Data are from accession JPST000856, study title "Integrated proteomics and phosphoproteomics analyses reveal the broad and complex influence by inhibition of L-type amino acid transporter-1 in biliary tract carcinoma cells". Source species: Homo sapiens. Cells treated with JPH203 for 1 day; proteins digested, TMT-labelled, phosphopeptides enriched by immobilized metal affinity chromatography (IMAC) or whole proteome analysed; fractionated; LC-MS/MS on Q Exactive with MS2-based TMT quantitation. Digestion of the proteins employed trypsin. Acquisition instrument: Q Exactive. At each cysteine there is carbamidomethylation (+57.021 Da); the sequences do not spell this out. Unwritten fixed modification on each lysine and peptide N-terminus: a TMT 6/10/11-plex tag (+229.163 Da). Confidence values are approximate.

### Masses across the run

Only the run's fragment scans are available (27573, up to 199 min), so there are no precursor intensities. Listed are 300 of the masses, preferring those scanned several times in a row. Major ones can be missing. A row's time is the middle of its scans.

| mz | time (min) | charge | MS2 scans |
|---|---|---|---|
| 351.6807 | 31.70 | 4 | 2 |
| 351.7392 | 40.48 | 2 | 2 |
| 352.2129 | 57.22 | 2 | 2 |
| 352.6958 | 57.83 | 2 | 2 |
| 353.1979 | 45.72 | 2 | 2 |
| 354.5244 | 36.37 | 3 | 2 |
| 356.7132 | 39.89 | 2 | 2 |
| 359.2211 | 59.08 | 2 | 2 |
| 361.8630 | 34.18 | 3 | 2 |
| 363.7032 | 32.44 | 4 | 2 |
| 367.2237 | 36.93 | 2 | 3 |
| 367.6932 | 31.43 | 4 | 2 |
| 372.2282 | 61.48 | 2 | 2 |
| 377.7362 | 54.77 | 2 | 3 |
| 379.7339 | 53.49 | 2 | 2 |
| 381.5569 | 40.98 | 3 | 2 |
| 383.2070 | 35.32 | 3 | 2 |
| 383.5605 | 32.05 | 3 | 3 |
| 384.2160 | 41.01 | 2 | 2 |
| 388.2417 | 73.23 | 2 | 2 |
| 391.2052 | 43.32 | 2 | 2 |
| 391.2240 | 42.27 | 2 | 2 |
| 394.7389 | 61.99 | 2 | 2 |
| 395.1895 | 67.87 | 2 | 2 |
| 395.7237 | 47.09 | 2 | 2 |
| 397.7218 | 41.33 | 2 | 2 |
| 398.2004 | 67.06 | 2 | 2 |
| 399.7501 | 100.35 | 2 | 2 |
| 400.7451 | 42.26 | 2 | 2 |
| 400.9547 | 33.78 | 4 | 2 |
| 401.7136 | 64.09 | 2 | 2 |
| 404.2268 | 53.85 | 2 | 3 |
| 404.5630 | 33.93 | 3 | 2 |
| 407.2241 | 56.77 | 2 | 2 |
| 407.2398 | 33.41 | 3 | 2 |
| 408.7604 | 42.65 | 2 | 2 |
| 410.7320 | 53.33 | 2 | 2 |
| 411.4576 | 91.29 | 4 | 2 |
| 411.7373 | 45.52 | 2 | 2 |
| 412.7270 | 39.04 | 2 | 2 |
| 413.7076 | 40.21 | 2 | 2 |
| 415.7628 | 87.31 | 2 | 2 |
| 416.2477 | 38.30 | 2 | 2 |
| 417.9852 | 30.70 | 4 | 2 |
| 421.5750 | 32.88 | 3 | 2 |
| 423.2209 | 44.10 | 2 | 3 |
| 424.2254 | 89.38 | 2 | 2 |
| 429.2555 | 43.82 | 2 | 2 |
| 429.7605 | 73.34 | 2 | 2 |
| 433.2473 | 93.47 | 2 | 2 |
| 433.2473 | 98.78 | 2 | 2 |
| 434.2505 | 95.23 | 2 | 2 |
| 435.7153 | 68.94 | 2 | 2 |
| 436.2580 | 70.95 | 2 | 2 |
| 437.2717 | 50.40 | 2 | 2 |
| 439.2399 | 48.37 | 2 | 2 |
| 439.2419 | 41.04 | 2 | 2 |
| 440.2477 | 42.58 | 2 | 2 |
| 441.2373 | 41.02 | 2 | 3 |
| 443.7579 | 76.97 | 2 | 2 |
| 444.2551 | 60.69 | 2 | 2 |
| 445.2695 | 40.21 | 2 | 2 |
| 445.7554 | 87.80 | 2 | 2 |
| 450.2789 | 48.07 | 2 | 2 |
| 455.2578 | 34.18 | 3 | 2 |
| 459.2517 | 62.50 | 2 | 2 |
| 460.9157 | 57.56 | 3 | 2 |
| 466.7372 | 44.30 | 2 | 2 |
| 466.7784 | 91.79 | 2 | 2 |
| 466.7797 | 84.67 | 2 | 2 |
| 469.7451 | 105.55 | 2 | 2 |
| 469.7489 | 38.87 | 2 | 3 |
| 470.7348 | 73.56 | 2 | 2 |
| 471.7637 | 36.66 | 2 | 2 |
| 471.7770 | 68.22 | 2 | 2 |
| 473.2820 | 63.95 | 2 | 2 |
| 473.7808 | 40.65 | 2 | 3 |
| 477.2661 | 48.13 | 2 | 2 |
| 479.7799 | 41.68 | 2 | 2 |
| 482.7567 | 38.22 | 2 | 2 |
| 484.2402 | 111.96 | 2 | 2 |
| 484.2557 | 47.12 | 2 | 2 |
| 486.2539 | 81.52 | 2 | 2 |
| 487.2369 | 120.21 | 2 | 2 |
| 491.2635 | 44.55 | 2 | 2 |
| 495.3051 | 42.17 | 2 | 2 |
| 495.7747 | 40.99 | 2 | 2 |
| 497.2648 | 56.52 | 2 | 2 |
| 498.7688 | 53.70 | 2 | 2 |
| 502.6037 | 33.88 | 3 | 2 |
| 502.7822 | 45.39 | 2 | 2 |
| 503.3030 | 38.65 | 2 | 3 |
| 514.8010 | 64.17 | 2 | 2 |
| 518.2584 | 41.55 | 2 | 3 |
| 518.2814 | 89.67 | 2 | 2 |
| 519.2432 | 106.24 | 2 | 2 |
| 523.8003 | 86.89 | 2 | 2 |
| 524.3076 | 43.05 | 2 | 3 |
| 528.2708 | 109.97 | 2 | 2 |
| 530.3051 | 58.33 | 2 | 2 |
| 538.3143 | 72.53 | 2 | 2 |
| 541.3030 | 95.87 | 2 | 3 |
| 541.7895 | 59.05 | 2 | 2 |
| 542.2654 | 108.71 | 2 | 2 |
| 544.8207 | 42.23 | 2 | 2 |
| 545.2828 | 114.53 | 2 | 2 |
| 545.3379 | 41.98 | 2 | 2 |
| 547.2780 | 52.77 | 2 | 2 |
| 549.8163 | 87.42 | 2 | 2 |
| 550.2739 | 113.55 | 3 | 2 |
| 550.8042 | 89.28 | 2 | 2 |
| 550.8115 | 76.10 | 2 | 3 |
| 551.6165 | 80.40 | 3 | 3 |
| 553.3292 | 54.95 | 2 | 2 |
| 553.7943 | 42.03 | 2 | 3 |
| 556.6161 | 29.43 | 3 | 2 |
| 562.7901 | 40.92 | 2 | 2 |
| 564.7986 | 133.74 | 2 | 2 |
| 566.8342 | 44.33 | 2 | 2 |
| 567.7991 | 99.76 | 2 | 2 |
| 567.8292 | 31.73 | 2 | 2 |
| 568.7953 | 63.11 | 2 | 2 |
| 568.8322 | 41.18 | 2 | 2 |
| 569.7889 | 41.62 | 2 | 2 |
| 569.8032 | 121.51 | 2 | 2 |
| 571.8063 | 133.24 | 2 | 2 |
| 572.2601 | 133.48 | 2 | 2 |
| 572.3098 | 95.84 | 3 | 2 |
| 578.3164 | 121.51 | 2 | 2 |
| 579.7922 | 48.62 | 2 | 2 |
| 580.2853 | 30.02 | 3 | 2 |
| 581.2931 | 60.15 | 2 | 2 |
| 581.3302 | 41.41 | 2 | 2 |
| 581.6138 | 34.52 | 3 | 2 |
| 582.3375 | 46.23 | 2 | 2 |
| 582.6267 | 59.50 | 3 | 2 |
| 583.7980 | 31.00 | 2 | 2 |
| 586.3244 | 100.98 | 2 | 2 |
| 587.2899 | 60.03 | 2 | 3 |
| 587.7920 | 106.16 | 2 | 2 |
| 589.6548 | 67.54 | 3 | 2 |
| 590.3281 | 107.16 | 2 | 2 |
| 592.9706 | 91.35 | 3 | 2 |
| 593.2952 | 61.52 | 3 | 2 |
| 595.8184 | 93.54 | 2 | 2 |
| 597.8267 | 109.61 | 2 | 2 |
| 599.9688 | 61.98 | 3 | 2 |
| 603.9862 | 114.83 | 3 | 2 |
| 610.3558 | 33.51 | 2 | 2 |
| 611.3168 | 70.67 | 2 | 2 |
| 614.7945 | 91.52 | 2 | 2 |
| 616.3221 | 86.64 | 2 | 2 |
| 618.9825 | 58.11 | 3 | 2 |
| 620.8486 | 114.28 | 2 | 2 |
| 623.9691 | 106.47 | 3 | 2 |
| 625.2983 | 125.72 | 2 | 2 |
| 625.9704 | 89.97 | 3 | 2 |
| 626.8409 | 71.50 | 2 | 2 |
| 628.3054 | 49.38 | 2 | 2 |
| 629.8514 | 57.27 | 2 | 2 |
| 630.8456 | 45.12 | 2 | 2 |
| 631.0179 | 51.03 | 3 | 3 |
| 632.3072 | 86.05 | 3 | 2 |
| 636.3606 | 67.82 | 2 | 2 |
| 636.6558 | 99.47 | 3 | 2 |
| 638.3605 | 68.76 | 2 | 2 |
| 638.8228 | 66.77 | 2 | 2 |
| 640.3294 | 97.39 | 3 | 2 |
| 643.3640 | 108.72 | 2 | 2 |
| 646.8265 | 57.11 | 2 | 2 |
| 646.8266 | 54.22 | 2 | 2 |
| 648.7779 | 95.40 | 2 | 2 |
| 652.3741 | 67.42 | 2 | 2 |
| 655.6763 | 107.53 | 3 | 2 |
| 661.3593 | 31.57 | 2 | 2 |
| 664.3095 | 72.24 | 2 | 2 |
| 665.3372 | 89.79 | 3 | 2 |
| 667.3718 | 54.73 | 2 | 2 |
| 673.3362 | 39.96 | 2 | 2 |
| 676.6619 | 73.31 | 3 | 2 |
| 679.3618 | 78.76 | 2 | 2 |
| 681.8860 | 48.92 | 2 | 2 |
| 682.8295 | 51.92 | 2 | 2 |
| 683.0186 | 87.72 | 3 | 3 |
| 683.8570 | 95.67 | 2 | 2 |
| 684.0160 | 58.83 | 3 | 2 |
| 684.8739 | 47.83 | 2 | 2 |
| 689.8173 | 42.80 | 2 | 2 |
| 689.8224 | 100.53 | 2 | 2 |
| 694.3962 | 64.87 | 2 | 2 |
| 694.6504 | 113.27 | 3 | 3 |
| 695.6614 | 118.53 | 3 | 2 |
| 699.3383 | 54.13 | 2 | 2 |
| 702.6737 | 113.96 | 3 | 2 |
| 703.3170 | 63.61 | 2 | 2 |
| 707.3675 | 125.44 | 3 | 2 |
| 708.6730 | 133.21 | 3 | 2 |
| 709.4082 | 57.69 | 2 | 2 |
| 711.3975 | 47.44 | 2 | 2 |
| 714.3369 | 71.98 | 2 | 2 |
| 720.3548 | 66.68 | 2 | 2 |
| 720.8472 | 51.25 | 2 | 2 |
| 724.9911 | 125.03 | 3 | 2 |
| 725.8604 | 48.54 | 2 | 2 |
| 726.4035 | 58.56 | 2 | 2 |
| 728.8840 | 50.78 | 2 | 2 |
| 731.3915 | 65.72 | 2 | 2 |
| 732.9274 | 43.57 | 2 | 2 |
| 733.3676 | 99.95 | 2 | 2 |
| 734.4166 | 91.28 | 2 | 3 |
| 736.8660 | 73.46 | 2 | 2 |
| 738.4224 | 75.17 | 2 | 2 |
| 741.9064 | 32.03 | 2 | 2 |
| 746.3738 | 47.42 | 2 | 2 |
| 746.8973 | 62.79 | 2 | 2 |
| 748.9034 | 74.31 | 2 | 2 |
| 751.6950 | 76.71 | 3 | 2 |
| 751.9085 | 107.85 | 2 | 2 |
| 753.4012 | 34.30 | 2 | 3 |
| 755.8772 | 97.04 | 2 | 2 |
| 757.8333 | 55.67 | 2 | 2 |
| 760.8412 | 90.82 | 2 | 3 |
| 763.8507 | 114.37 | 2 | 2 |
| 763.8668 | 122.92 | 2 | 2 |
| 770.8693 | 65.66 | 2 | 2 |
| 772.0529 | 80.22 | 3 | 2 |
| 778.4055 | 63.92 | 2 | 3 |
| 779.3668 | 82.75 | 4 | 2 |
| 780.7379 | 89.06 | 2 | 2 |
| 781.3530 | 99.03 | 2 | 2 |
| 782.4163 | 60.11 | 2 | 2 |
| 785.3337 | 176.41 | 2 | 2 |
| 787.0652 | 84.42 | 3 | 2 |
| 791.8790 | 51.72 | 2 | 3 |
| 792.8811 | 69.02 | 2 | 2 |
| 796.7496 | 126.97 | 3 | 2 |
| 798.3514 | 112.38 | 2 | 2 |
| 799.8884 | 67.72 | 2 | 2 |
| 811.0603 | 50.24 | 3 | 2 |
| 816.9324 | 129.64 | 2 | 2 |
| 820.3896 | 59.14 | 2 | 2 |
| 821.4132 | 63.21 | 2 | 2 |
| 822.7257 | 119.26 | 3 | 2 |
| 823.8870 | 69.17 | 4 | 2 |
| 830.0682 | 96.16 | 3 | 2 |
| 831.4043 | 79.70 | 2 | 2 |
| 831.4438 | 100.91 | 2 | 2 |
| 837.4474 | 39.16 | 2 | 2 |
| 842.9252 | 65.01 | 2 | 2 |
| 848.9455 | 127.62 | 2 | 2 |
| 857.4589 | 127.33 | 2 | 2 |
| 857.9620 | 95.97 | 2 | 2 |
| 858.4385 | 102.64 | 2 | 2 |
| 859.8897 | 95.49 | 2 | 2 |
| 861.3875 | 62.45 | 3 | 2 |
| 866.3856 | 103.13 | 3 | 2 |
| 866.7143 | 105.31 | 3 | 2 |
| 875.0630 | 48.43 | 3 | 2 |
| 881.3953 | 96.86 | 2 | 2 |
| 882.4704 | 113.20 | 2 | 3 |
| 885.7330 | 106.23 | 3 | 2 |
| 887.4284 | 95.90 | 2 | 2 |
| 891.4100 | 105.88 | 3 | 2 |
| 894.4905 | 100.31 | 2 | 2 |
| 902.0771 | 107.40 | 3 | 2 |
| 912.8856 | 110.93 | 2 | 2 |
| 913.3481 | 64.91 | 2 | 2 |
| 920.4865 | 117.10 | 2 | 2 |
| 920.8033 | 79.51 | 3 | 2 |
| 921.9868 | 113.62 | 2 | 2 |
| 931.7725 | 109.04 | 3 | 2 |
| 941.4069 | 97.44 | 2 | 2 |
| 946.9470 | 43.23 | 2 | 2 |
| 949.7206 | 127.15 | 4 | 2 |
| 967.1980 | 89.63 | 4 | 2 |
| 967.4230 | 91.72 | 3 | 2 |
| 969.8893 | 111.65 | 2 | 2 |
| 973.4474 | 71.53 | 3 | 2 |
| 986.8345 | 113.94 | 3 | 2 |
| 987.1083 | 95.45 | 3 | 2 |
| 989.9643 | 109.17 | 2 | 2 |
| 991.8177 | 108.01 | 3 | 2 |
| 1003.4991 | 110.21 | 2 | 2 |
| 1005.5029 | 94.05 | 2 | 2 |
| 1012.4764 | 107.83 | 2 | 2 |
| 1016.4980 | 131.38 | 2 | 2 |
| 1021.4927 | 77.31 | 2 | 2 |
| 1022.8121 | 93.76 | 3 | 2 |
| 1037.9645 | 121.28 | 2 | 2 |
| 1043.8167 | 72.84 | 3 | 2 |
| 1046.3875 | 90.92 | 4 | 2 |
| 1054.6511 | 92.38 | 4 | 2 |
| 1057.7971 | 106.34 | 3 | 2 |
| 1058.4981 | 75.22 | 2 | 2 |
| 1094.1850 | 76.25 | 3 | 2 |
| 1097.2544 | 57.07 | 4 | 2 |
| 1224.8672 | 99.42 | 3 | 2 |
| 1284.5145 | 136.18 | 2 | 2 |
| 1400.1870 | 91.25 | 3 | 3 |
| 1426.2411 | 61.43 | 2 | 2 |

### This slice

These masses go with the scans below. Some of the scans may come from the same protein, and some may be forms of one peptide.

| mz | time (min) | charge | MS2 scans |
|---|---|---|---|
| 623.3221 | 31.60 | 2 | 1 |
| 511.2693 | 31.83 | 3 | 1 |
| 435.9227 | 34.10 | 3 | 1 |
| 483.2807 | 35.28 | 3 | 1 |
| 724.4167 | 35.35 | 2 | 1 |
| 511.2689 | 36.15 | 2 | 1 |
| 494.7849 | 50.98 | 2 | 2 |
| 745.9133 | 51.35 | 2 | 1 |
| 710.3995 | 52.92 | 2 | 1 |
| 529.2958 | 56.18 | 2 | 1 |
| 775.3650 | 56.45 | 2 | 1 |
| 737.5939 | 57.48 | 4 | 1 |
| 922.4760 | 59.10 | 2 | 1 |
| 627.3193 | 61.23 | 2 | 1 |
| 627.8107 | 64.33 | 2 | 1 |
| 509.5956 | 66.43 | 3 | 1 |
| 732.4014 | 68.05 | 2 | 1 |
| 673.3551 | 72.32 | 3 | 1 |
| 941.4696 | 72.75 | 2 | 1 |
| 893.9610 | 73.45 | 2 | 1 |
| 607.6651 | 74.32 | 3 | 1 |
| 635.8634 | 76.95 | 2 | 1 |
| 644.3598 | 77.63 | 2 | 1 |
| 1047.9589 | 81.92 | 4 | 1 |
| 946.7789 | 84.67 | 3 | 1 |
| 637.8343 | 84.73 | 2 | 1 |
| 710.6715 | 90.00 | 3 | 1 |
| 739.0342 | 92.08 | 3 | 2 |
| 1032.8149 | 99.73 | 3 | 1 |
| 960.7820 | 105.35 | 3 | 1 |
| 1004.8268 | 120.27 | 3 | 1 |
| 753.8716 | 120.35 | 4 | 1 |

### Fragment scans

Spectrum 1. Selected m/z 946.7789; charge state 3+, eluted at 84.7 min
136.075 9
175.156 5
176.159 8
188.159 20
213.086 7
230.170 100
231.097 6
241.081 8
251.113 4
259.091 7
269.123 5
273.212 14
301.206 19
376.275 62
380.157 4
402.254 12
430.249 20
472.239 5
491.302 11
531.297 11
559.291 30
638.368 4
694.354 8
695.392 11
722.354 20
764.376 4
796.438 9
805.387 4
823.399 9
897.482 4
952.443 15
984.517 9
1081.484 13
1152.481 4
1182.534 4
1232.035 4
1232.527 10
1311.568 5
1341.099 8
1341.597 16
What it could be:
1) AEEYTEETEEREESTTGFDK (99%)
Protein: Thyroid hormone receptor-associated protein 3 (THRAP3, Q9Y2W1)
Annotation:
- imm. Y, 136.075
- internal TE-H2O, 213.086
- tag ion, 230.170
- internal TE, 231.097
- internal EE-H2O, 241.081
- internal EE, 259.091
- a1, 273.212
- b1, 301.206
- y1, 376.275
- a2, 402.254
- b2, 430.249
- y2, 491.302
- a3, 531.297
- b3, 559.291
- y3, 638.368
- y4, 695.392
- b4, 722.354
- y11^2, 764.376
- y5, 796.438
- b5-H2O, 805.387
- b5, 823.399
- y6, 897.482
- b6, 952.443
- y7, 984.517
- b7, 1081.484
- b8, 1182.534
- b19^2, 1232.035
- b19^2 M+1, 1232.527
- b9, 1311.568

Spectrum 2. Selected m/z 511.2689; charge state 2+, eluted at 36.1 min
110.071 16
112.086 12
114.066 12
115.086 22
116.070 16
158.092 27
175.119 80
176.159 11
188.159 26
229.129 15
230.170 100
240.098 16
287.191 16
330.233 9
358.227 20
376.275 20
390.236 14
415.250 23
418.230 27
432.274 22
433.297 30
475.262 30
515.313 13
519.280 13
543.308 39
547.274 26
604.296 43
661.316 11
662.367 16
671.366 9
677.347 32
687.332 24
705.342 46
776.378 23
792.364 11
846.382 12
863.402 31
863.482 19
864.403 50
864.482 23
What it could be:
1) GMEGTAAR (99%)
Protein: Chromosome-associated kinesin KIF4A (KIF4A, O95239)
Annotation:
- imm. R-NH3, 112.086
- y1-NH3, 158.092
- y1, 175.119
- y2-NH3, 229.129
- tag ion, 230.170
- b1, 287.191
- a2, 390.236
- b2, 418.230
- y5, 475.262
- a3, 519.280
- b3, 547.274
- b4, 604.296
- a5, 677.347
- b5-H2O, 687.332
- b5, 705.342
- b6, 776.378

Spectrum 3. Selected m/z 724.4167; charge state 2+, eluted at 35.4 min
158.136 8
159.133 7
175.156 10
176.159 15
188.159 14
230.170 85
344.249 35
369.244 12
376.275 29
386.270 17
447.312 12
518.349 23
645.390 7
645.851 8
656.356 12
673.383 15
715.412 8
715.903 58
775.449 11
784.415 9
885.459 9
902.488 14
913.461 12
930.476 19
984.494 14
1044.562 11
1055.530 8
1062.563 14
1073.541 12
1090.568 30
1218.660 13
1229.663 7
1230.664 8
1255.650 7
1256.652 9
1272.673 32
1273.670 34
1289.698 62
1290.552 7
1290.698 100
What it could be:
1) RGTEQEAAK (99%)
Protein: Thyroid hormone receptor-associated protein 3 (THRAP3, Q9Y2W1)
Annotation:
- tag ion, 230.170
- y1, 376.275
- b1, 386.270
- y2, 447.312
- y3, 518.349
- a4, 645.390
- b4-NH3, 656.356
- b4, 673.383
- parent-H2O^2, 715.412
- parent-NH3^2, 715.903
- y5, 775.449
- b5-NH3, 784.415
- a6, 902.488
- b6-NH3, 913.461
- b6, 930.476
- b7-NH3, 984.494
- b8-NH3, 1055.530
- y8, 1062.563

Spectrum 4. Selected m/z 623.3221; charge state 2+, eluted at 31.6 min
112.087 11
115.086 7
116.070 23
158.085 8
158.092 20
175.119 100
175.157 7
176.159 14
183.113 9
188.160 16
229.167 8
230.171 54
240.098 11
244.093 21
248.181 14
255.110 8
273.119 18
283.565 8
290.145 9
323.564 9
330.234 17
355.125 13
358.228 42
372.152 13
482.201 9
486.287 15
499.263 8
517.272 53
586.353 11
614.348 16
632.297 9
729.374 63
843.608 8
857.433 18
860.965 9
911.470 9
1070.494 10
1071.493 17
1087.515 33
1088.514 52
What it could be:
1) QQQDQVDR (99%)
Protein: Non-POU domain-containing octamer-binding protein (NONO, Q15233)
Annotation:
- imm. R-NH3, 112.087
- y1-NH3, 158.092
- y1, 175.119
- tag ion, 230.171
- internal QD, 244.093
- y2-NH3, 273.119
- y2, 290.145
- a1, 330.234
- b1, 358.228
- internal QQD, 372.152
- b2, 486.287
- y4-H2O, 499.263
- y4, 517.272
- a3, 586.353
- b3, 614.348
- y5, 632.297
- b4, 729.374
- b5, 857.433

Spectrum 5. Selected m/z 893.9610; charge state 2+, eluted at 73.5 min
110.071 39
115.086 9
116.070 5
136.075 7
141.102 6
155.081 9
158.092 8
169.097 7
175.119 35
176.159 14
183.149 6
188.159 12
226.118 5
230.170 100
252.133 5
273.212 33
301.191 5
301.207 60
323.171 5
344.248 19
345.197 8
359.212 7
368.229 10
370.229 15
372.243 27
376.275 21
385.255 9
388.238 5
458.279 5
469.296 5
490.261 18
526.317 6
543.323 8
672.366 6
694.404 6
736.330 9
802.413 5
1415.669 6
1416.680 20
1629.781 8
What it could be:
1) AAPGPAYEEEGTPLR (99%)
Protein: Innate immunity activator protein (INAVA, Q3KP66)
Annotation:
- imm. Y, 136.075
- internal AP-CO, 141.102
- internal PG, 155.081
- y1-NH3, 158.092
- internal AP, 169.097
- y1, 175.119
- internal APG, 226.118
- tag ion, 230.170
- internal PGP, 252.133
- a1, 273.212
- b1, 301.207
- internal APGP, 323.171
- a2, 344.248
- y3-NH3, 368.229
- b2, 372.243
- y3, 385.255
- b3, 469.296
- b4, 526.317
- y5, 543.323
- y6, 672.366
- b6, 694.404
- y13, 1415.669

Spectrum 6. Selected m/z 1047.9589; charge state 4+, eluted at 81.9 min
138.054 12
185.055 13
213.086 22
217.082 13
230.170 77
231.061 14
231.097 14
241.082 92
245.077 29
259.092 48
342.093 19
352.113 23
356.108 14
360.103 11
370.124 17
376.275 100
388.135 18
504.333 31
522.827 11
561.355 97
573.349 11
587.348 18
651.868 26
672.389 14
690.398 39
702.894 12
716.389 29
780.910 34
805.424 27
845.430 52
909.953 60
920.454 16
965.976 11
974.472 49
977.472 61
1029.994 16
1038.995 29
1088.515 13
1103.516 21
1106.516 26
What it could be:
1) NLKTEEEEEEEEEEEEDDEEEEGDDEGQK at M+2 (99%)
Protein: Apoptotic chromatin condensation inducer in the nucleus (ACIN1, Q9UKV3)
Annotation:
- internal TE-H2O, 213.086
- internal ED-CO, 217.082
- tag ion, 230.170
- internal DD, 231.061
- internal TE, 231.097
- internal EE-H2O, 241.082
- internal ED, 245.077
- internal EE, 259.092
- internal EDD-H2O, 342.093
- internal EDD, 360.103
- internal EEE-H2O, 370.124
- y1, 376.275
- internal EEE, 388.135
- y2, 504.333
- b5^2, 522.827
- y3, 561.355
- b6^2, 587.348
- b7^2, 651.868
- y4-H2O, 672.389
- y4, 690.398
- b8^2, 716.389
- b9^2, 780.910
- y5, 805.424
- b10^2, 845.430
- b11^2, 909.953
- y6, 920.454
- b12^2, 974.472
- y7, 977.472
- b13-H2O^2, 1029.994
- b13^2, 1038.995
- b14^2, 1103.516
- y8, 1106.516

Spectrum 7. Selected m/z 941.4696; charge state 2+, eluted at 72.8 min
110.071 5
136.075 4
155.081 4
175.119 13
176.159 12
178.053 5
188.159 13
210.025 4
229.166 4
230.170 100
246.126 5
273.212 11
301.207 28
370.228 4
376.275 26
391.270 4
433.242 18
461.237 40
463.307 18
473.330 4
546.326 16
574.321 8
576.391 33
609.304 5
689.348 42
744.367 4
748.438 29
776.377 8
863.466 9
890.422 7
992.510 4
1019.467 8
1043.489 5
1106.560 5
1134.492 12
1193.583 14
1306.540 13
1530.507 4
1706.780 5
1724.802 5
What it could be:
1) ACIDSNEDGDLSK (99%)
Protein: Tripeptidyl-peptidase 2 (TPP2, P29144)
Annotation:
- tag ion, 230.170
- a1, 273.212
- b1, 301.207
- y1, 376.275
- a2, 433.242
- b2, 461.237
- y2, 463.307
- a3, 546.326
- b3, 574.321
- y3, 576.391
- b4, 689.348
- y5, 748.438
- b5, 776.377
- y6, 863.466
- b6, 890.422
- y7, 992.510
- b7, 1019.467
- y8, 1106.560
- b8, 1134.492
- y9, 1193.583
- b10, 1306.540

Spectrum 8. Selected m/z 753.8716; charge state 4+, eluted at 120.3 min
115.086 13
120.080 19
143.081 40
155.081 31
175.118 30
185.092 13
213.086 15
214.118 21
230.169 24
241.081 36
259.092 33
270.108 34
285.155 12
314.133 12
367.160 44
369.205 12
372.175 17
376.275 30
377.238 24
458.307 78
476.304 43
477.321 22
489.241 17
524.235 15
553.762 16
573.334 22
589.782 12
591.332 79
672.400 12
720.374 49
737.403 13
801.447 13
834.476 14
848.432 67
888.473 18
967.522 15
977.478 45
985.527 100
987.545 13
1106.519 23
What it could be:
1) FVDEQEEAAAAAAEPGPDPSEVDGLLR (99%)
Protein: Actin-related protein 2/3 complex subunit 5-like protein (ARPC5L, Q9BPX5)
Annotation:
- internal AA-CO, 115.086
- imm. F, 120.080
- internal AA, 143.081
- internal PG, 155.081
- y1, 175.118
- internal PS, 185.092
- internal PD, 213.086
- internal AAA, 214.118
- tag ion, 230.169
- internal EE-H2O, 241.081
- internal EE, 259.092
- internal GPD, 270.108
- internal AAAA, 285.155
- internal PSE, 314.133
- internal PGPD, 367.160
- b1, 377.238
- y4, 458.307
- b2, 476.304
- y5, 573.334
- b3, 591.332
- y6, 672.400
- b4, 720.374
- y7, 801.447
- b5, 848.432
- y8, 888.473
- y9-H2O, 967.522
- b6, 977.478
- y9, 985.527
- b7, 1106.519

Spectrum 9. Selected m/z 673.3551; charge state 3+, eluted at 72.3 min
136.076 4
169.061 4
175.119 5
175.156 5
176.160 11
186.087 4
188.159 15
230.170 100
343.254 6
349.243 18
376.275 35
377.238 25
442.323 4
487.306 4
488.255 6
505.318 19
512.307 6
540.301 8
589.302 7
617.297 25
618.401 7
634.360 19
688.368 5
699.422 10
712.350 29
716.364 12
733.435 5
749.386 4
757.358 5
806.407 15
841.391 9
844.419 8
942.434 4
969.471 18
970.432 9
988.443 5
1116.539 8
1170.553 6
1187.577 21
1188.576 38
What it could be:
1) EEEVQQGQQDLEK (99%)
Protein: A-kinase anchor protein 13 (AKAP13, Q12802)
Annotation:
- tag ion, 230.170
- y1, 376.275
- y2-H2O, 487.306
- b2, 488.255
- y2, 505.318
- a3, 589.302
- b3, 617.297
- y3, 618.401
- a4, 688.368
- b4, 716.364
- y4, 733.435
- b5, 844.419

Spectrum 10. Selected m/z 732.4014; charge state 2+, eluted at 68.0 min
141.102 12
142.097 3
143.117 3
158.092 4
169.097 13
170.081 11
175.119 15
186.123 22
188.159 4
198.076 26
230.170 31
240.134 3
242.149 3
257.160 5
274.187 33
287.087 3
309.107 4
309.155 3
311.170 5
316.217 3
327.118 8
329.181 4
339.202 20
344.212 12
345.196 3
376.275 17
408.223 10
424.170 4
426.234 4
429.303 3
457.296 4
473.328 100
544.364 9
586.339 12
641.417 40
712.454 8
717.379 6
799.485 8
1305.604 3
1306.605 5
What it could be: not identified

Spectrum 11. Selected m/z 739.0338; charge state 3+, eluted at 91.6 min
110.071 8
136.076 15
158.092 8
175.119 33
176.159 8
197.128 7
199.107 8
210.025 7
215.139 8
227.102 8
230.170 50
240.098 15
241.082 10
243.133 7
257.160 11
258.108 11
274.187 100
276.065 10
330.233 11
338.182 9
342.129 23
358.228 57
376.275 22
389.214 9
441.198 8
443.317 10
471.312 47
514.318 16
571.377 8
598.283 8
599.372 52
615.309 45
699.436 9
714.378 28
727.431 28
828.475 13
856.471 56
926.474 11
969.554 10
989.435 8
What it could be:
1) QIQQELEQCDVPEDVR (99%)
Protein: RNA-binding protein NOB1 (NOB1, Q9ULX3)
Annotation:
- y1-NH3, 158.092
- y1, 175.119
- internal VP, 197.128
- internal PE-CO, 199.107
- internal EL-CO, 215.139
- internal PE, 227.102
- tag ion, 230.170
- internal QE-H2O, 240.098
- internal EL, 243.133
- y2-NH3, 257.160
- internal QE, 258.108
- y2, 274.187
- internal CD, 276.065
- a1, 330.233
- internal PED, 342.129
- b1, 358.228
- y3, 389.214
- internal DVPE, 441.198
- a2, 443.317
- b2, 471.312
- a3, 571.377
- y5-NH3, 598.283
- b3, 599.372
- y5, 615.309
- a4, 699.436
- y6, 714.378
- b4, 727.431
- a5, 828.475
- b5, 856.471
- b6, 969.554
- y8, 989.435

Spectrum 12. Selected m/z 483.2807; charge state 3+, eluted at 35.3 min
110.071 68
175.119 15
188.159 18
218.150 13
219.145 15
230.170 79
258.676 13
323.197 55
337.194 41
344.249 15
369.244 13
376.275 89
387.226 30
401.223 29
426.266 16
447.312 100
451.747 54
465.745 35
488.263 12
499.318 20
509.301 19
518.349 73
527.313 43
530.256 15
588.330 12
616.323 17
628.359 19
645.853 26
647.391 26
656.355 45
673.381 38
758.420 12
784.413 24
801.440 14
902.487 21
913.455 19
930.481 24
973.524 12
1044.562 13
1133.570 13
The same neutral mass as scan 3, at another charge and at about the same time. Shared peaks include scan 3's b4, b6, y1, y2 and y3.
What it could be:
1) RGTEQEAAK (99%)
Protein: Thyroid hormone receptor-associated protein 3 (THRAP3, Q9Y2W1)
Annotation:
- tag ion, 230.170
- b4^2, 337.194
- y1, 376.275
- b5^2, 401.223
- b2-NH3, 426.266
- y2, 447.312
- b6^2, 465.745
- y3, 518.349
- b3-NH3, 527.313
- y4, 647.391
- b4-NH3, 656.355
- b4, 673.381
- y5-NH3, 758.420
- b5-NH3, 784.413
- b5, 801.440
- a6, 902.487
- b6-NH3, 913.455
- b6, 930.481

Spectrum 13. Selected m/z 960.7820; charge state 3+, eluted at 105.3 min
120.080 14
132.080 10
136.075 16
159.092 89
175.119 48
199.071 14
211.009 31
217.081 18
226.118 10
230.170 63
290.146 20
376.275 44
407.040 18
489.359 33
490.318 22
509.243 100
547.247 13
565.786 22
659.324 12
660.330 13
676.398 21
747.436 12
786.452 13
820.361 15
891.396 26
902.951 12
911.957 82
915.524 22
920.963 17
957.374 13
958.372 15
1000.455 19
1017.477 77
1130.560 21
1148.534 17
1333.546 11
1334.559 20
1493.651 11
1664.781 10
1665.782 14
What it could be:
1) RGSENEDLWAESEGTVACLGAEDR (90%)
Protein: Peroxisomal membrane protein PEX13 (PEX13, Q92968)
Annotation:
- imm. W, 159.092
- y1, 175.119
- internal SE-H2O, 199.071
- internal SE, 217.081
- tag ion, 230.170
- y2, 290.146
- b7^2, 509.243
- y5, 547.247
- b8^2, 565.786
- y6, 660.330
- y7, 820.361
- y8, 891.396
- b7-NH3, 1000.455
- b7, 1017.477
- b8, 1130.560
- y11, 1148.534
- y14, 1493.651

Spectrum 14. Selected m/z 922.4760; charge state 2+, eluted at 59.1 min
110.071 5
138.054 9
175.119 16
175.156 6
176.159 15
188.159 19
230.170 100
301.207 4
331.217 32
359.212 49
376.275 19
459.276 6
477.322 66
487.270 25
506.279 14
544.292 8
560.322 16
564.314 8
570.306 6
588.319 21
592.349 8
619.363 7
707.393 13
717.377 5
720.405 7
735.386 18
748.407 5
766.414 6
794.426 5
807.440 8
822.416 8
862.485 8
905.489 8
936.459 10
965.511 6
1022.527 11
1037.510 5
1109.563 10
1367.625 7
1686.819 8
What it could be:
1) EQTFSGGTSQDTK (99%)
Protein: Thyroid hormone receptor-associated protein 3 (THRAP3, Q9Y2W1)
Annotation:
- tag ion, 230.170
- a1, 331.217
- b1, 359.212
- y1, 376.275
- a2, 459.276
- y2, 477.322
- b2, 487.270
- a3, 560.322
- b3-H2O, 570.306
- b3, 588.319
- y3, 592.349
- a4, 707.393
- b4-H2O, 717.377
- y4, 720.405
- b4, 735.386
- a5, 794.426
- y5, 807.440
- b5, 822.416
- b7, 936.459
- y7, 965.511
- y8, 1022.527
- b8, 1037.510
- y9, 1109.563
- b11, 1367.625

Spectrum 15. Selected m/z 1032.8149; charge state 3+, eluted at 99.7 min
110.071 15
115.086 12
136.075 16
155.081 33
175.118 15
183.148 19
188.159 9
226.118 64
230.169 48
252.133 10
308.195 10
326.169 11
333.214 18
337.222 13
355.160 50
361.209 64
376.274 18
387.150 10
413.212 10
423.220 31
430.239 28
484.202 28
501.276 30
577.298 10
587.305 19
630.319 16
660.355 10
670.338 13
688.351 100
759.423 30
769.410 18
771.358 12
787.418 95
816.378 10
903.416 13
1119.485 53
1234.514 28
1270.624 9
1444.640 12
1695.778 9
What it could be:
1) MPETVPQEEMPGPPLN[Deamidated]SESGEEAPTGR (99%)
Protein: DNA-directed RNA polymerase I subunit RPA34 (POLR1G, O15446)
Annotation:
- internal PG, 155.081
- y1, 175.118
- internal PQ, 226.118
- tag ion, 230.169
- internal PGP, 252.133
- internal PPL, 308.195
- internal PLN[Deamidated], 326.169
- a1, 333.214
- internal PQE, 355.160
- b1, 361.209
- internal QEE, 387.150
- y4-NH3, 413.212
- internal PPLN[Deamidated], 423.220
- y4, 430.239
- internal PQEE, 484.202
- y5, 501.276
- internal PGPPLN[Deamidated], 577.298
- b3, 587.305
- y6, 630.319
- a4, 660.355
- b4-H2O, 670.338
- b4, 688.351
- a5, 759.423
- b5-H2O, 769.410
- y15^2, 771.358
- b5, 787.418
- y8, 816.378
- y9, 903.416
- y11, 1119.485
- y12, 1234.514
- b9, 1270.624
- y14, 1444.640
- y17, 1695.778

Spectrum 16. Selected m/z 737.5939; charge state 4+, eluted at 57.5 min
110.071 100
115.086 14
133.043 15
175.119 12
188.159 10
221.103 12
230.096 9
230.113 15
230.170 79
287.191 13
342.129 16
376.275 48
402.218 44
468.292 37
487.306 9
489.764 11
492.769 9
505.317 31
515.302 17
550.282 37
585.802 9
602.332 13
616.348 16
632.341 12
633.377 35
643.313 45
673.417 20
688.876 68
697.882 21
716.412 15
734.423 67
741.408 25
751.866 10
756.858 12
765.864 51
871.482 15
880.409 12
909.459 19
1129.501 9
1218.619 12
What it could be:
1) GDLSRPEDADTSGPCCEHTQEK (99%)
Protein: Tether containing UBX domain for GLUT4 (ASPSCR1, Q9BZE9)
Annotation:
- imm. H, 110.071
- imm. C(cam), 133.043
- internal TQ, 230.113
- tag ion, 230.170
- b1, 287.191
- internal PED, 342.129
- y1, 376.275
- b2, 402.218
- a3, 487.306
- b7^2, 492.769
- y2, 505.317
- b3, 515.302
- b8^2, 550.282
- b9^2, 585.802
- b4, 602.332
- y3-NH3, 616.348
- y3, 633.377
- b10^2, 643.313
- y4-H2O, 716.412
- y4, 734.423
- b5-NH3, 741.408
- b13-H2O^2, 756.858
- b13^2, 765.864
- y5, 871.482

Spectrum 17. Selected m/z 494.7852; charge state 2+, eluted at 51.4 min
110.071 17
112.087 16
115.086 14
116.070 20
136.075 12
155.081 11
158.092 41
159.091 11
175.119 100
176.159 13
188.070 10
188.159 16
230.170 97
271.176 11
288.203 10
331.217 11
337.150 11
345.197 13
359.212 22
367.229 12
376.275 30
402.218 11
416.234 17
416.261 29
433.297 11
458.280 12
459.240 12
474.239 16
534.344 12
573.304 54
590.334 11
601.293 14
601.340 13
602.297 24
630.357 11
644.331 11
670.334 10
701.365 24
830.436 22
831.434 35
What it could be:
1) AN[Deamidated]ADVIR (80%)
Protein: Zinc finger protein 462 (ZNF462, Q96JM2), if the peptide is right
Annotation:
- imm. R-NH3, 112.087
- y1-NH3, 158.092
- y1, 175.119
- tag ion, 230.170
- y2-NH3, 271.176
- y2, 288.203
- b2, 416.234
- b4, 602.297
- b5, 701.365

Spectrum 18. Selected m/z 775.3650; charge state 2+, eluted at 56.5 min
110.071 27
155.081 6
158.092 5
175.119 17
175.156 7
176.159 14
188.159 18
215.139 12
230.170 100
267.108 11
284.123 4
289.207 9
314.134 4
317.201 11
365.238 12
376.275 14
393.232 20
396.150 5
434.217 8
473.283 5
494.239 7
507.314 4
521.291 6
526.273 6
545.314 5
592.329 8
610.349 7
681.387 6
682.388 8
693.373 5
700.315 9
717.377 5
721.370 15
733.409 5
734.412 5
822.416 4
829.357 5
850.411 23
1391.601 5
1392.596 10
What it could be:
1) SFGAEEHEVCR (99%)
Protein: Antigen peptide transporter 2 (TAP2, Q03519)
Annotation:
- imm. H, 110.071
- y1-NH3, 158.092
- y1, 175.119
- tag ion, 230.170
- a1, 289.207
- b1, 317.201
- internal EEH, 396.150
- y3, 434.217
- b7^2, 494.239
- b3, 521.291
- b4, 592.329
- a5, 693.373
- y5, 700.315
- b5, 721.370
- a6, 822.416
- y6, 829.357
- b6, 850.411

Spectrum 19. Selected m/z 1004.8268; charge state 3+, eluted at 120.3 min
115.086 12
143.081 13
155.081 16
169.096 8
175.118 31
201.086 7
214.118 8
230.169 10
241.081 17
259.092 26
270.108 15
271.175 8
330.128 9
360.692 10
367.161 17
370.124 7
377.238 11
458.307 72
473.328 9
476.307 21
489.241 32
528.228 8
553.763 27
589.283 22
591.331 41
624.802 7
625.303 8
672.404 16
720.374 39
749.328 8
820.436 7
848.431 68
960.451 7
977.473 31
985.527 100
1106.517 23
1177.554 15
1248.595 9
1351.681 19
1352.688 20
Same neutral mass as scan 8, in a different charge state and at about the same time. Shared peaks include that scan's b4, b5, b6, b7, y1, y4, y6 and y9.
What it could be:
1) FVDEQEEAAAAAAEPGPDPSEVDGLLR (99%)
Protein: Actin-related protein 2/3 complex subunit 5-like protein (ARPC5L, Q9BPX5)
Annotation:
- internal AA-CO, 115.086
- internal AA, 143.081
- internal PG, 155.081
- y1, 175.118
- internal EA, 201.086
- internal AAA, 214.118
- tag ion, 230.169
- internal EE-H2O, 241.081
- internal EE, 259.092
- internal GPD, 270.108
- y2-NH3, 271.175
- internal EEA, 330.128
- internal PGPD, 367.161
- b1, 377.238
- y4, 458.307
- b2, 476.307
- internal PSEVD, 528.228
- b3, 591.331
- y6, 672.404
- b4, 720.374
- a5, 820.436
- b5, 848.431
- b6-NH3, 960.451
- b6, 977.473
- y9, 985.527
- b7, 1106.517
- b8, 1177.554
- b9, 1248.595
- y13, 1351.681
- y13 M+1, 1352.688

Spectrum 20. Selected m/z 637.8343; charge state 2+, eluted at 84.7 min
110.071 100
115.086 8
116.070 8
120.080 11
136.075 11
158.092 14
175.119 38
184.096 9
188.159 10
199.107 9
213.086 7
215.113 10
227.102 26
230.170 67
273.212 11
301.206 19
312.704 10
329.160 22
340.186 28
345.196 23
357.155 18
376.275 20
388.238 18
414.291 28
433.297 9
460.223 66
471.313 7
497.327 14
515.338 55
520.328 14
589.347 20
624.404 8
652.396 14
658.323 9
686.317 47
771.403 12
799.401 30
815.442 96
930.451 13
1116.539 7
What it could be:
1) DDPELMLGR (99%)
Protein: Serine/threonine-protein kinase mTOR (MTOR, P42345)
Annotation:
- y1-NH3, 158.092
- y1, 175.119
- y2-NH3, 215.113
- tag ion, 230.170
- internal PEL, 340.186
- b1, 345.196
- b2, 460.223
- y5, 589.347
- a4, 658.323
- b4, 686.317
- a5, 771.403
- b5, 799.401
- y7, 815.442

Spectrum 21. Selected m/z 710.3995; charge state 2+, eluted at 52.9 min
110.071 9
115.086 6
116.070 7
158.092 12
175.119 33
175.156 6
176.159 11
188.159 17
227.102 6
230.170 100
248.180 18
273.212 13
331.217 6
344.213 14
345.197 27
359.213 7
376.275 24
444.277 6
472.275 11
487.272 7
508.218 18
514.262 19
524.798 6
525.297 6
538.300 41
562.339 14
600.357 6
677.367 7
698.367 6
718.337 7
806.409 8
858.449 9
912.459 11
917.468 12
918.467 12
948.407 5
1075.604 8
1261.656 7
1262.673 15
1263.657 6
What it could be:
1) N[Deamidated]LREDGEK (90%)
Protein: Guanine nucleotide-binding protein G(i) subunit alpha-3 (GNAI3, P08754) (or a close relative)
Annotation:
- tag ion, 230.170
- b1, 345.197
- y1, 376.275
- internal LRED, 514.262
- y7^2, 538.300
- y3, 562.339
- y4, 677.367
- y5, 806.409
- b5, 858.449

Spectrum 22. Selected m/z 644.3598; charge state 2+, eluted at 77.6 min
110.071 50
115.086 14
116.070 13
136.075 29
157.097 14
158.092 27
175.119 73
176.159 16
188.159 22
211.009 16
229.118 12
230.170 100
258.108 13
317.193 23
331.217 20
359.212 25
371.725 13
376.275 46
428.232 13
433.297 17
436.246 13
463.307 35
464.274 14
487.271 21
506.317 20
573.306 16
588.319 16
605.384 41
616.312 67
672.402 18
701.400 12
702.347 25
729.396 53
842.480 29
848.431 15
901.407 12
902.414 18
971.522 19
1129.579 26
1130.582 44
What it could be:
1) EQELLEAAR (99%)
Protein: Ankyrin repeat and SAM domain-containing protein 1A (ANKS1A, Q92625)
Annotation:
- y1-NH3, 158.092
- y1, 175.119
- tag ion, 230.170
- y3, 317.193
- a1, 331.217
- b1, 359.212
- b2, 487.271
- a3, 588.319
- b3, 616.312
- y6, 672.402
- a4, 701.400
- b4, 729.396
- b5, 842.480
- b6, 971.522

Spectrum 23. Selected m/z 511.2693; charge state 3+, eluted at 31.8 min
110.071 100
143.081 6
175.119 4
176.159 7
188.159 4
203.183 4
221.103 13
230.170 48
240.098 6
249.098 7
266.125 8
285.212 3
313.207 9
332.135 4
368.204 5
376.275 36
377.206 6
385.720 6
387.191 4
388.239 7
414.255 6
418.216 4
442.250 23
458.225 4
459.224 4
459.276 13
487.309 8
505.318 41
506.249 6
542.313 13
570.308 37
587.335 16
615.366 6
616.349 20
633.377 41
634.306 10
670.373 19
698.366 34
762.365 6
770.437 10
What it could be:
1) M[Oxidation]EQQHQEK (99%)
Protein: Chromosome-associated kinesin KIF4A (KIF4A, O95239) (or a close relative)
Annotation:
- imm. H, 110.071
- tag ion, 230.170
- internal QH, 266.125
- y1, 376.275
- b1, 377.206
- y4^2, 385.720
- b2-CH4SO, 442.250
- y2-H2O, 487.309
- y2, 505.318
- b2, 506.249
- b3-CH4SO, 570.308
- y3-H2O, 615.366
- y3-NH3, 616.349
- y3, 633.377
- b3, 634.306
- b4-CH4SO, 698.366
- b4, 762.365
- y4, 770.437

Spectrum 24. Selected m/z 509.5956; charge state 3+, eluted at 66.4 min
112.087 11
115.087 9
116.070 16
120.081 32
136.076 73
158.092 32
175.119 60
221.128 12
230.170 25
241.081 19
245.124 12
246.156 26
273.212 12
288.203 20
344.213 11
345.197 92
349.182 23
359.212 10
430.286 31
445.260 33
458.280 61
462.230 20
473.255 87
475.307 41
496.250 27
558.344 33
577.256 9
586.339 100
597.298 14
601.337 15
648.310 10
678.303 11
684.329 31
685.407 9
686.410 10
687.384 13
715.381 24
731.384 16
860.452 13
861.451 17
What it could be: none found

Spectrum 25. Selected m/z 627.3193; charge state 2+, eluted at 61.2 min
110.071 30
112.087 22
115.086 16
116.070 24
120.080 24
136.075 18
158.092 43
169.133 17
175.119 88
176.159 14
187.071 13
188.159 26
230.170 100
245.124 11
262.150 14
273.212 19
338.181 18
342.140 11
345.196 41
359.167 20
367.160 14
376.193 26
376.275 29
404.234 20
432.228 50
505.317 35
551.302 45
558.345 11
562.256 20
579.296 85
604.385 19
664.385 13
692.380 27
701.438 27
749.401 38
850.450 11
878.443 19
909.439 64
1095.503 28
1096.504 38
What it could be:
1) DSFIGENSR (99%)
Protein: Kinesin-like protein KIF2A (KIF2A, O00139) (or a close relative)
Annotation:
- imm. R-NH3, 112.087
- imm. F, 120.080
- y1-NH3, 158.092
- y1, 175.119
- internal GE, 187.071
- tag ion, 230.170
- y2-NH3, 245.124
- y2, 262.150
- b1, 345.196
- y3-NH3, 359.167
- y3, 376.193
- a2, 404.234
- b2, 432.228
- a3, 551.302
- y5, 562.256
- b3, 579.296
- a4, 664.385
- b4, 692.380
- b5, 749.401
- a6, 850.450
- b6, 878.443
- y8, 909.439

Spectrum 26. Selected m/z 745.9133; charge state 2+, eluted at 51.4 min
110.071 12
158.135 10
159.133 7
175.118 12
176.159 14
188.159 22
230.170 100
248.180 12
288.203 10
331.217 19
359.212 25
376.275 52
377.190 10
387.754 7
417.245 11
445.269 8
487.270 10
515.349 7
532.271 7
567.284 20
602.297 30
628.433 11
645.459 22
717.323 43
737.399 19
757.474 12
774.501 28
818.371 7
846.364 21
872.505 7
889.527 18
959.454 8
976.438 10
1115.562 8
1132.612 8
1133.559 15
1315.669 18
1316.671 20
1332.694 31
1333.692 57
What it could be:
1) EQDDELRK (99%)
Protein: Plakophilin-3 (PKP3, Q9Y446)
Annotation:
- tag ion, 230.170
- a1, 331.217
- b1, 359.212
- y1, 376.275
- y4^2, 387.754
- y5^2, 445.269
- b2, 487.270
- y2-NH3, 515.349
- b3, 602.297
- y3-NH3, 628.433
- y3, 645.459
- b4, 717.323
- parent-NH3^2, 737.399
- y4-NH3, 757.474
- y4, 774.501
- a5, 818.371
- b5, 846.364
- y5-NH3, 872.505
- y5, 889.527
- b6, 959.454
- y7, 1132.612

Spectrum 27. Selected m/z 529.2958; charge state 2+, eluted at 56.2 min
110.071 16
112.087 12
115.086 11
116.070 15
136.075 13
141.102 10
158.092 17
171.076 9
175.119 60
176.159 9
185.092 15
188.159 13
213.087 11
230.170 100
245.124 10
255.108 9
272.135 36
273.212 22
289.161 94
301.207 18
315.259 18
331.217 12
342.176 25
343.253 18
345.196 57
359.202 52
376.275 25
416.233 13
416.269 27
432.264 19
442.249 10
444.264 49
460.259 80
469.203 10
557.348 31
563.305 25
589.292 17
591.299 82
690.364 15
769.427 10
What it could be:
1) DVLPN[Deamidated]NR (98%)
Protein: Tripeptidyl-peptidase 2 (TPP2, P29144)
Annotation:
- imm. R-NH3, 112.087
- y1-NH3, 158.092
- y1, 175.119
- tag ion, 230.170
- y2-NH3, 272.135
- y2, 289.161
- b1, 345.196
- a2, 416.269
- b2, 444.264
- b3, 557.348
- b5, 769.427

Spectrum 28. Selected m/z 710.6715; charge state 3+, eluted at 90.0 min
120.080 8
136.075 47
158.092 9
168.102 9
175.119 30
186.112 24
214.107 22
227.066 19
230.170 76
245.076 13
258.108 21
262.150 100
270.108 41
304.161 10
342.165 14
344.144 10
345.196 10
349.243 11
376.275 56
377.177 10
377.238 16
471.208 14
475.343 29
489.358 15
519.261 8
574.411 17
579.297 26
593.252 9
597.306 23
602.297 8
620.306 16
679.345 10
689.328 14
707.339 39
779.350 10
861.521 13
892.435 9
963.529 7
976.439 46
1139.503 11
What it could be:
1) DSSTSPGDYVLSVSEN[Deamidated]SR (99%)
Protein: Adapter molecule crk (CRK, P46108)
Annotation:
- imm. Y, 136.075
- y1-NH3, 158.092
- y1, 175.119
- internal EN[Deamidated]-H2O, 227.066
- tag ion, 230.170
- internal EN[Deamidated], 245.076
- y2, 262.150
- internal PGD, 270.108
- b1, 345.196
- y3, 377.177
- b3, 519.261
- y5, 593.252
- b4-H2O, 602.297
- b4, 620.306
- a5, 679.345
- b5-H2O, 689.328
- b5, 707.339
- y7, 779.350
- y8, 892.435
- b8, 976.439
- b9, 1139.503

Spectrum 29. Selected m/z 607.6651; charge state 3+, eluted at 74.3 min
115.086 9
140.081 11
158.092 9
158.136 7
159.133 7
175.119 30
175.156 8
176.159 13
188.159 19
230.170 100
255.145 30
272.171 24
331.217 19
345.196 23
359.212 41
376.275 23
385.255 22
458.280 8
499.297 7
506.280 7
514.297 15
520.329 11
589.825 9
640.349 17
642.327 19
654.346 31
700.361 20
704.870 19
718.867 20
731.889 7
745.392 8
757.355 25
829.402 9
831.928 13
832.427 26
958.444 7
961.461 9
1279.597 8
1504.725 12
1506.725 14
What it could be:
1) EFKEEGEEIPR (99%)
Protein: Apoptotic chromatin condensation inducer in the nucleus (ACIN1, Q9UKV3)
Annotation:
- y1-NH3, 158.092
- y1, 175.119
- tag ion, 230.170
- y2-NH3, 255.145
- y2, 272.171
- a1, 331.217
- b1, 359.212
- y3, 385.255
- b2, 506.280
- y4, 514.297
- b6^2, 589.825
- b7^2, 654.346
- y6, 700.361
- b8^2, 718.867
- y10^2, 731.889
- y7, 829.402
- y8, 958.444

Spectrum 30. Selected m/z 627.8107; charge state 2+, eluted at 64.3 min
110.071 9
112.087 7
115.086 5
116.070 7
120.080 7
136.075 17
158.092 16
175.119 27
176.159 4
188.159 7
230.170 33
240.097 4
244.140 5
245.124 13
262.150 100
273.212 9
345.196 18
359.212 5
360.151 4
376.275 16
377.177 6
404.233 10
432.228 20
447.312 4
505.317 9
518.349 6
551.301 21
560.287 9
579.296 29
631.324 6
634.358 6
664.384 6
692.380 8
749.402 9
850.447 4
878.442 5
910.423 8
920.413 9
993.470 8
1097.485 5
Relative to scan 25, this peptide measures about 0.98 Da heavier. Shared peaks include scan 25's b1, b2, b3, b4, b5, b6, y1 and y2. Moved by the same mass: scan 25's y3 to 377.177, y8 to 910.423.
What it could be:
1) DSFIGEN[Deamidated]SR (99%)
Protein: Kinesin-like protein KIF2A (KIF2A, O00139) (or a close relative)
Annotation:
- imm. R-NH3, 112.087
- imm. F, 120.080
- y1-NH3, 158.092
- y1, 175.119
- tag ion, 230.170
- y2-H2O, 244.140
- y2-NH3, 245.124
- y2, 262.150
- b1, 345.196
- y3-NH3, 360.151
- y3, 377.177
- a2, 404.233
- b2, 432.228
- a3, 551.301
- b3, 579.296
- a4, 664.384
- b4, 692.380
- b5, 749.402
- a6, 850.447
- b6, 878.442
- y8, 910.423
- b7, 993.470

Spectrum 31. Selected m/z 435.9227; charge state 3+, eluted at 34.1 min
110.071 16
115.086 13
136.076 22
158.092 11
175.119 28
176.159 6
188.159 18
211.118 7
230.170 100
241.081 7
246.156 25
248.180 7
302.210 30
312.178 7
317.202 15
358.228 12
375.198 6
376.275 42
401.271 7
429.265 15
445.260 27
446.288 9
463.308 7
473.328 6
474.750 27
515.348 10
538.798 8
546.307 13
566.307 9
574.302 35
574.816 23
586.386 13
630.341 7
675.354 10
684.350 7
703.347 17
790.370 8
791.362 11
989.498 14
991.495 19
What it could be:
1) SQEEARK (95%)
Protein: Apoptotic chromatin condensation inducer in the nucleus (ACIN1, Q9UKV3)
Annotation:
- tag ion, 230.170
- y3^2, 302.210
- b1, 317.202
- y1, 376.275
- b2, 445.260
- y2-NH3, 515.348
- a3, 546.307
- b3, 574.302
- y3-NH3, 586.386
- a4, 675.354
- b4, 703.347

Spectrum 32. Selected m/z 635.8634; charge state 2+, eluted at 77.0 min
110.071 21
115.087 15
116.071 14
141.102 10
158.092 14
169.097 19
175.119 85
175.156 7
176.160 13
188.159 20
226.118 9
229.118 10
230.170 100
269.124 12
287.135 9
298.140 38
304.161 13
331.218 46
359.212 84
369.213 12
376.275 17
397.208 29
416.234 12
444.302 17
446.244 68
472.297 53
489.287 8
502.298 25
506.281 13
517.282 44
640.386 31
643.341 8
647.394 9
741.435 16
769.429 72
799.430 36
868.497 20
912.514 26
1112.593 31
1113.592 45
What it could be:
1) ELPAEVVER (99%)
Protein: Zinc finger protein 462 (ZNF462, Q96JM2)
Annotation:
- internal PA-CO, 141.102
- y1-NH3, 158.092
- internal PA, 169.097
- y1, 175.119
- internal EV, 229.118
- tag ion, 230.170
- y2-NH3, 287.135
- internal PAE, 298.140
- y2, 304.161
- a1, 331.218
- b1, 359.212
- internal PAEV, 397.208
- a2, 444.302
- b2, 472.297
- y4, 502.298
- b4, 640.386
- a5, 741.435
- b5, 769.429
- y7, 799.430
- b6, 868.497
- y8, 912.514

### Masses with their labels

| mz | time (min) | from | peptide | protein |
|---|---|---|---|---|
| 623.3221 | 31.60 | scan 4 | QQQDQVDR | NONO |
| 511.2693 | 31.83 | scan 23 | M[Oxidation]EQQHQEK | KIF4A (or a close relative) |
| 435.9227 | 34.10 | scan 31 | SQEEARK | ACIN1 |
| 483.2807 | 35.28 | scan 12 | RGTEQEAAK | THRAP3 |
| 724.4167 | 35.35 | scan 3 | RGTEQEAAK | THRAP3 |
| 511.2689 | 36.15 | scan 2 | GMEGTAAR | KIF4A |
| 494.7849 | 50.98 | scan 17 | AN[Deamidated]ADVIR (uncertain) | ZNF462, if the peptide is right |
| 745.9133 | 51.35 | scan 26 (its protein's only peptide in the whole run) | EQDDELRK | PKP3 (rests on one peptide) |
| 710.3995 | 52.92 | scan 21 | N[Deamidated]LREDGEK | GNAI3 (or a close relative) |
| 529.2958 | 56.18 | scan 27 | DVLPN[Deamidated]NR | TPP2 |
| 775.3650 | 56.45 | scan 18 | SFGAEEHEVCR | TAP2 |
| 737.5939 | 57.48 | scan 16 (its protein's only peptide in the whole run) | GDLSRPEDADTSGPCCEHTQEK | ASPSCR1 (rests on one peptide) |
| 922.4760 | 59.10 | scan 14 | EQTFSGGTSQDTK | THRAP3 |
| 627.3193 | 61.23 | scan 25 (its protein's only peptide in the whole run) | DSFIGENSR | KIF2A (or a close relative) (rests on one peptide) |
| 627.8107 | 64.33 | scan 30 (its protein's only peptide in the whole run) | DSFIGEN[Deamidated]SR | KIF2A (or a close relative) (rests on one peptide) |
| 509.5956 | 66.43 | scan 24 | unknown | - |
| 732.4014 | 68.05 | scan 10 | unknown | - |
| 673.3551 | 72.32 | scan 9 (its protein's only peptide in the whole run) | EEEVQQGQQDLEK | AKAP13 (rests on one peptide) |
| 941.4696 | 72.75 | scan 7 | ACIDSNEDGDLSK | TPP2 |
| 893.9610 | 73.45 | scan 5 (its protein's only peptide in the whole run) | AAPGPAYEEEGTPLR | INAVA (rests on one peptide) |
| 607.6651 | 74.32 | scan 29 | EFKEEGEEIPR | ACIN1 |
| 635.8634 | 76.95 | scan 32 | ELPAEVVER | ZNF462 |
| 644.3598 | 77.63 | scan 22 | EQELLEAAR | ANKS1A |
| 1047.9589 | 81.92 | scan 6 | NLKTEEEEEEEEEEEEDDEEEEGDDEGQK at M+2 | ACIN1 |
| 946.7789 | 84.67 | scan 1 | AEEYTEETEEREESTTGFDK | THRAP3 |
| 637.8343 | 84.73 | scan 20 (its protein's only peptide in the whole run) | DDPELMLGR | MTOR (rests on one peptide) |
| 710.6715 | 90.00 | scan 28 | DSSTSPGDYVLSVSEN[Deamidated]SR | CRK |
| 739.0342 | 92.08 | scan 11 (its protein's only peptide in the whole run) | QIQQELEQCDVPEDVR | NOB1 (rests on one peptide) |
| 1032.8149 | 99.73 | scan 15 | MPETVPQEEMPGPPLN[Deamidated]SESGEEAPTGR | POLR1G |
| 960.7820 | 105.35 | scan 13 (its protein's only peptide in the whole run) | RGSENEDLWAESEGTVACLGAEDR | PEX13 (rests on one peptide) |
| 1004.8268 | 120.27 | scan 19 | FVDEQEEAAAAAAEPGPDPSEVDGLLR | ARPC5L |
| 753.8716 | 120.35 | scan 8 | FVDEQEEAAAAAAEPGPDPSEVDGLLR | ARPC5L |

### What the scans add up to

- Scans 1, 3, 12 and 14: 3 peptides of Thyroid hormone receptor-associated protein 3 (THRAP3, Q9Y2W1). These scans cover residues 203-215, 660-668 and 792-811 of its 955 residues.
- Scans 2 and 23: 2 peptides of Chromosome-associated kinesin KIF4A (KIF4A, O95239). These scans cover residues 735-742 and 923-930 of its 1232 residues. 1 of the peptides could also come from a close relative.
- Scans 6, 29 and 31: 3 peptides of Apoptotic chromatin condensation inducer in the nucleus (ACIN1, Q9UKV3). These scans cover residues 266-294, 303-313 and 343-349 of its 1341 residues.
- Scans 7 and 27: 2 peptides of Tripeptidyl-peptidase 2 (TPP2, P29144). These scans cover residues 208-220 and 811-817 of its 1249 residues.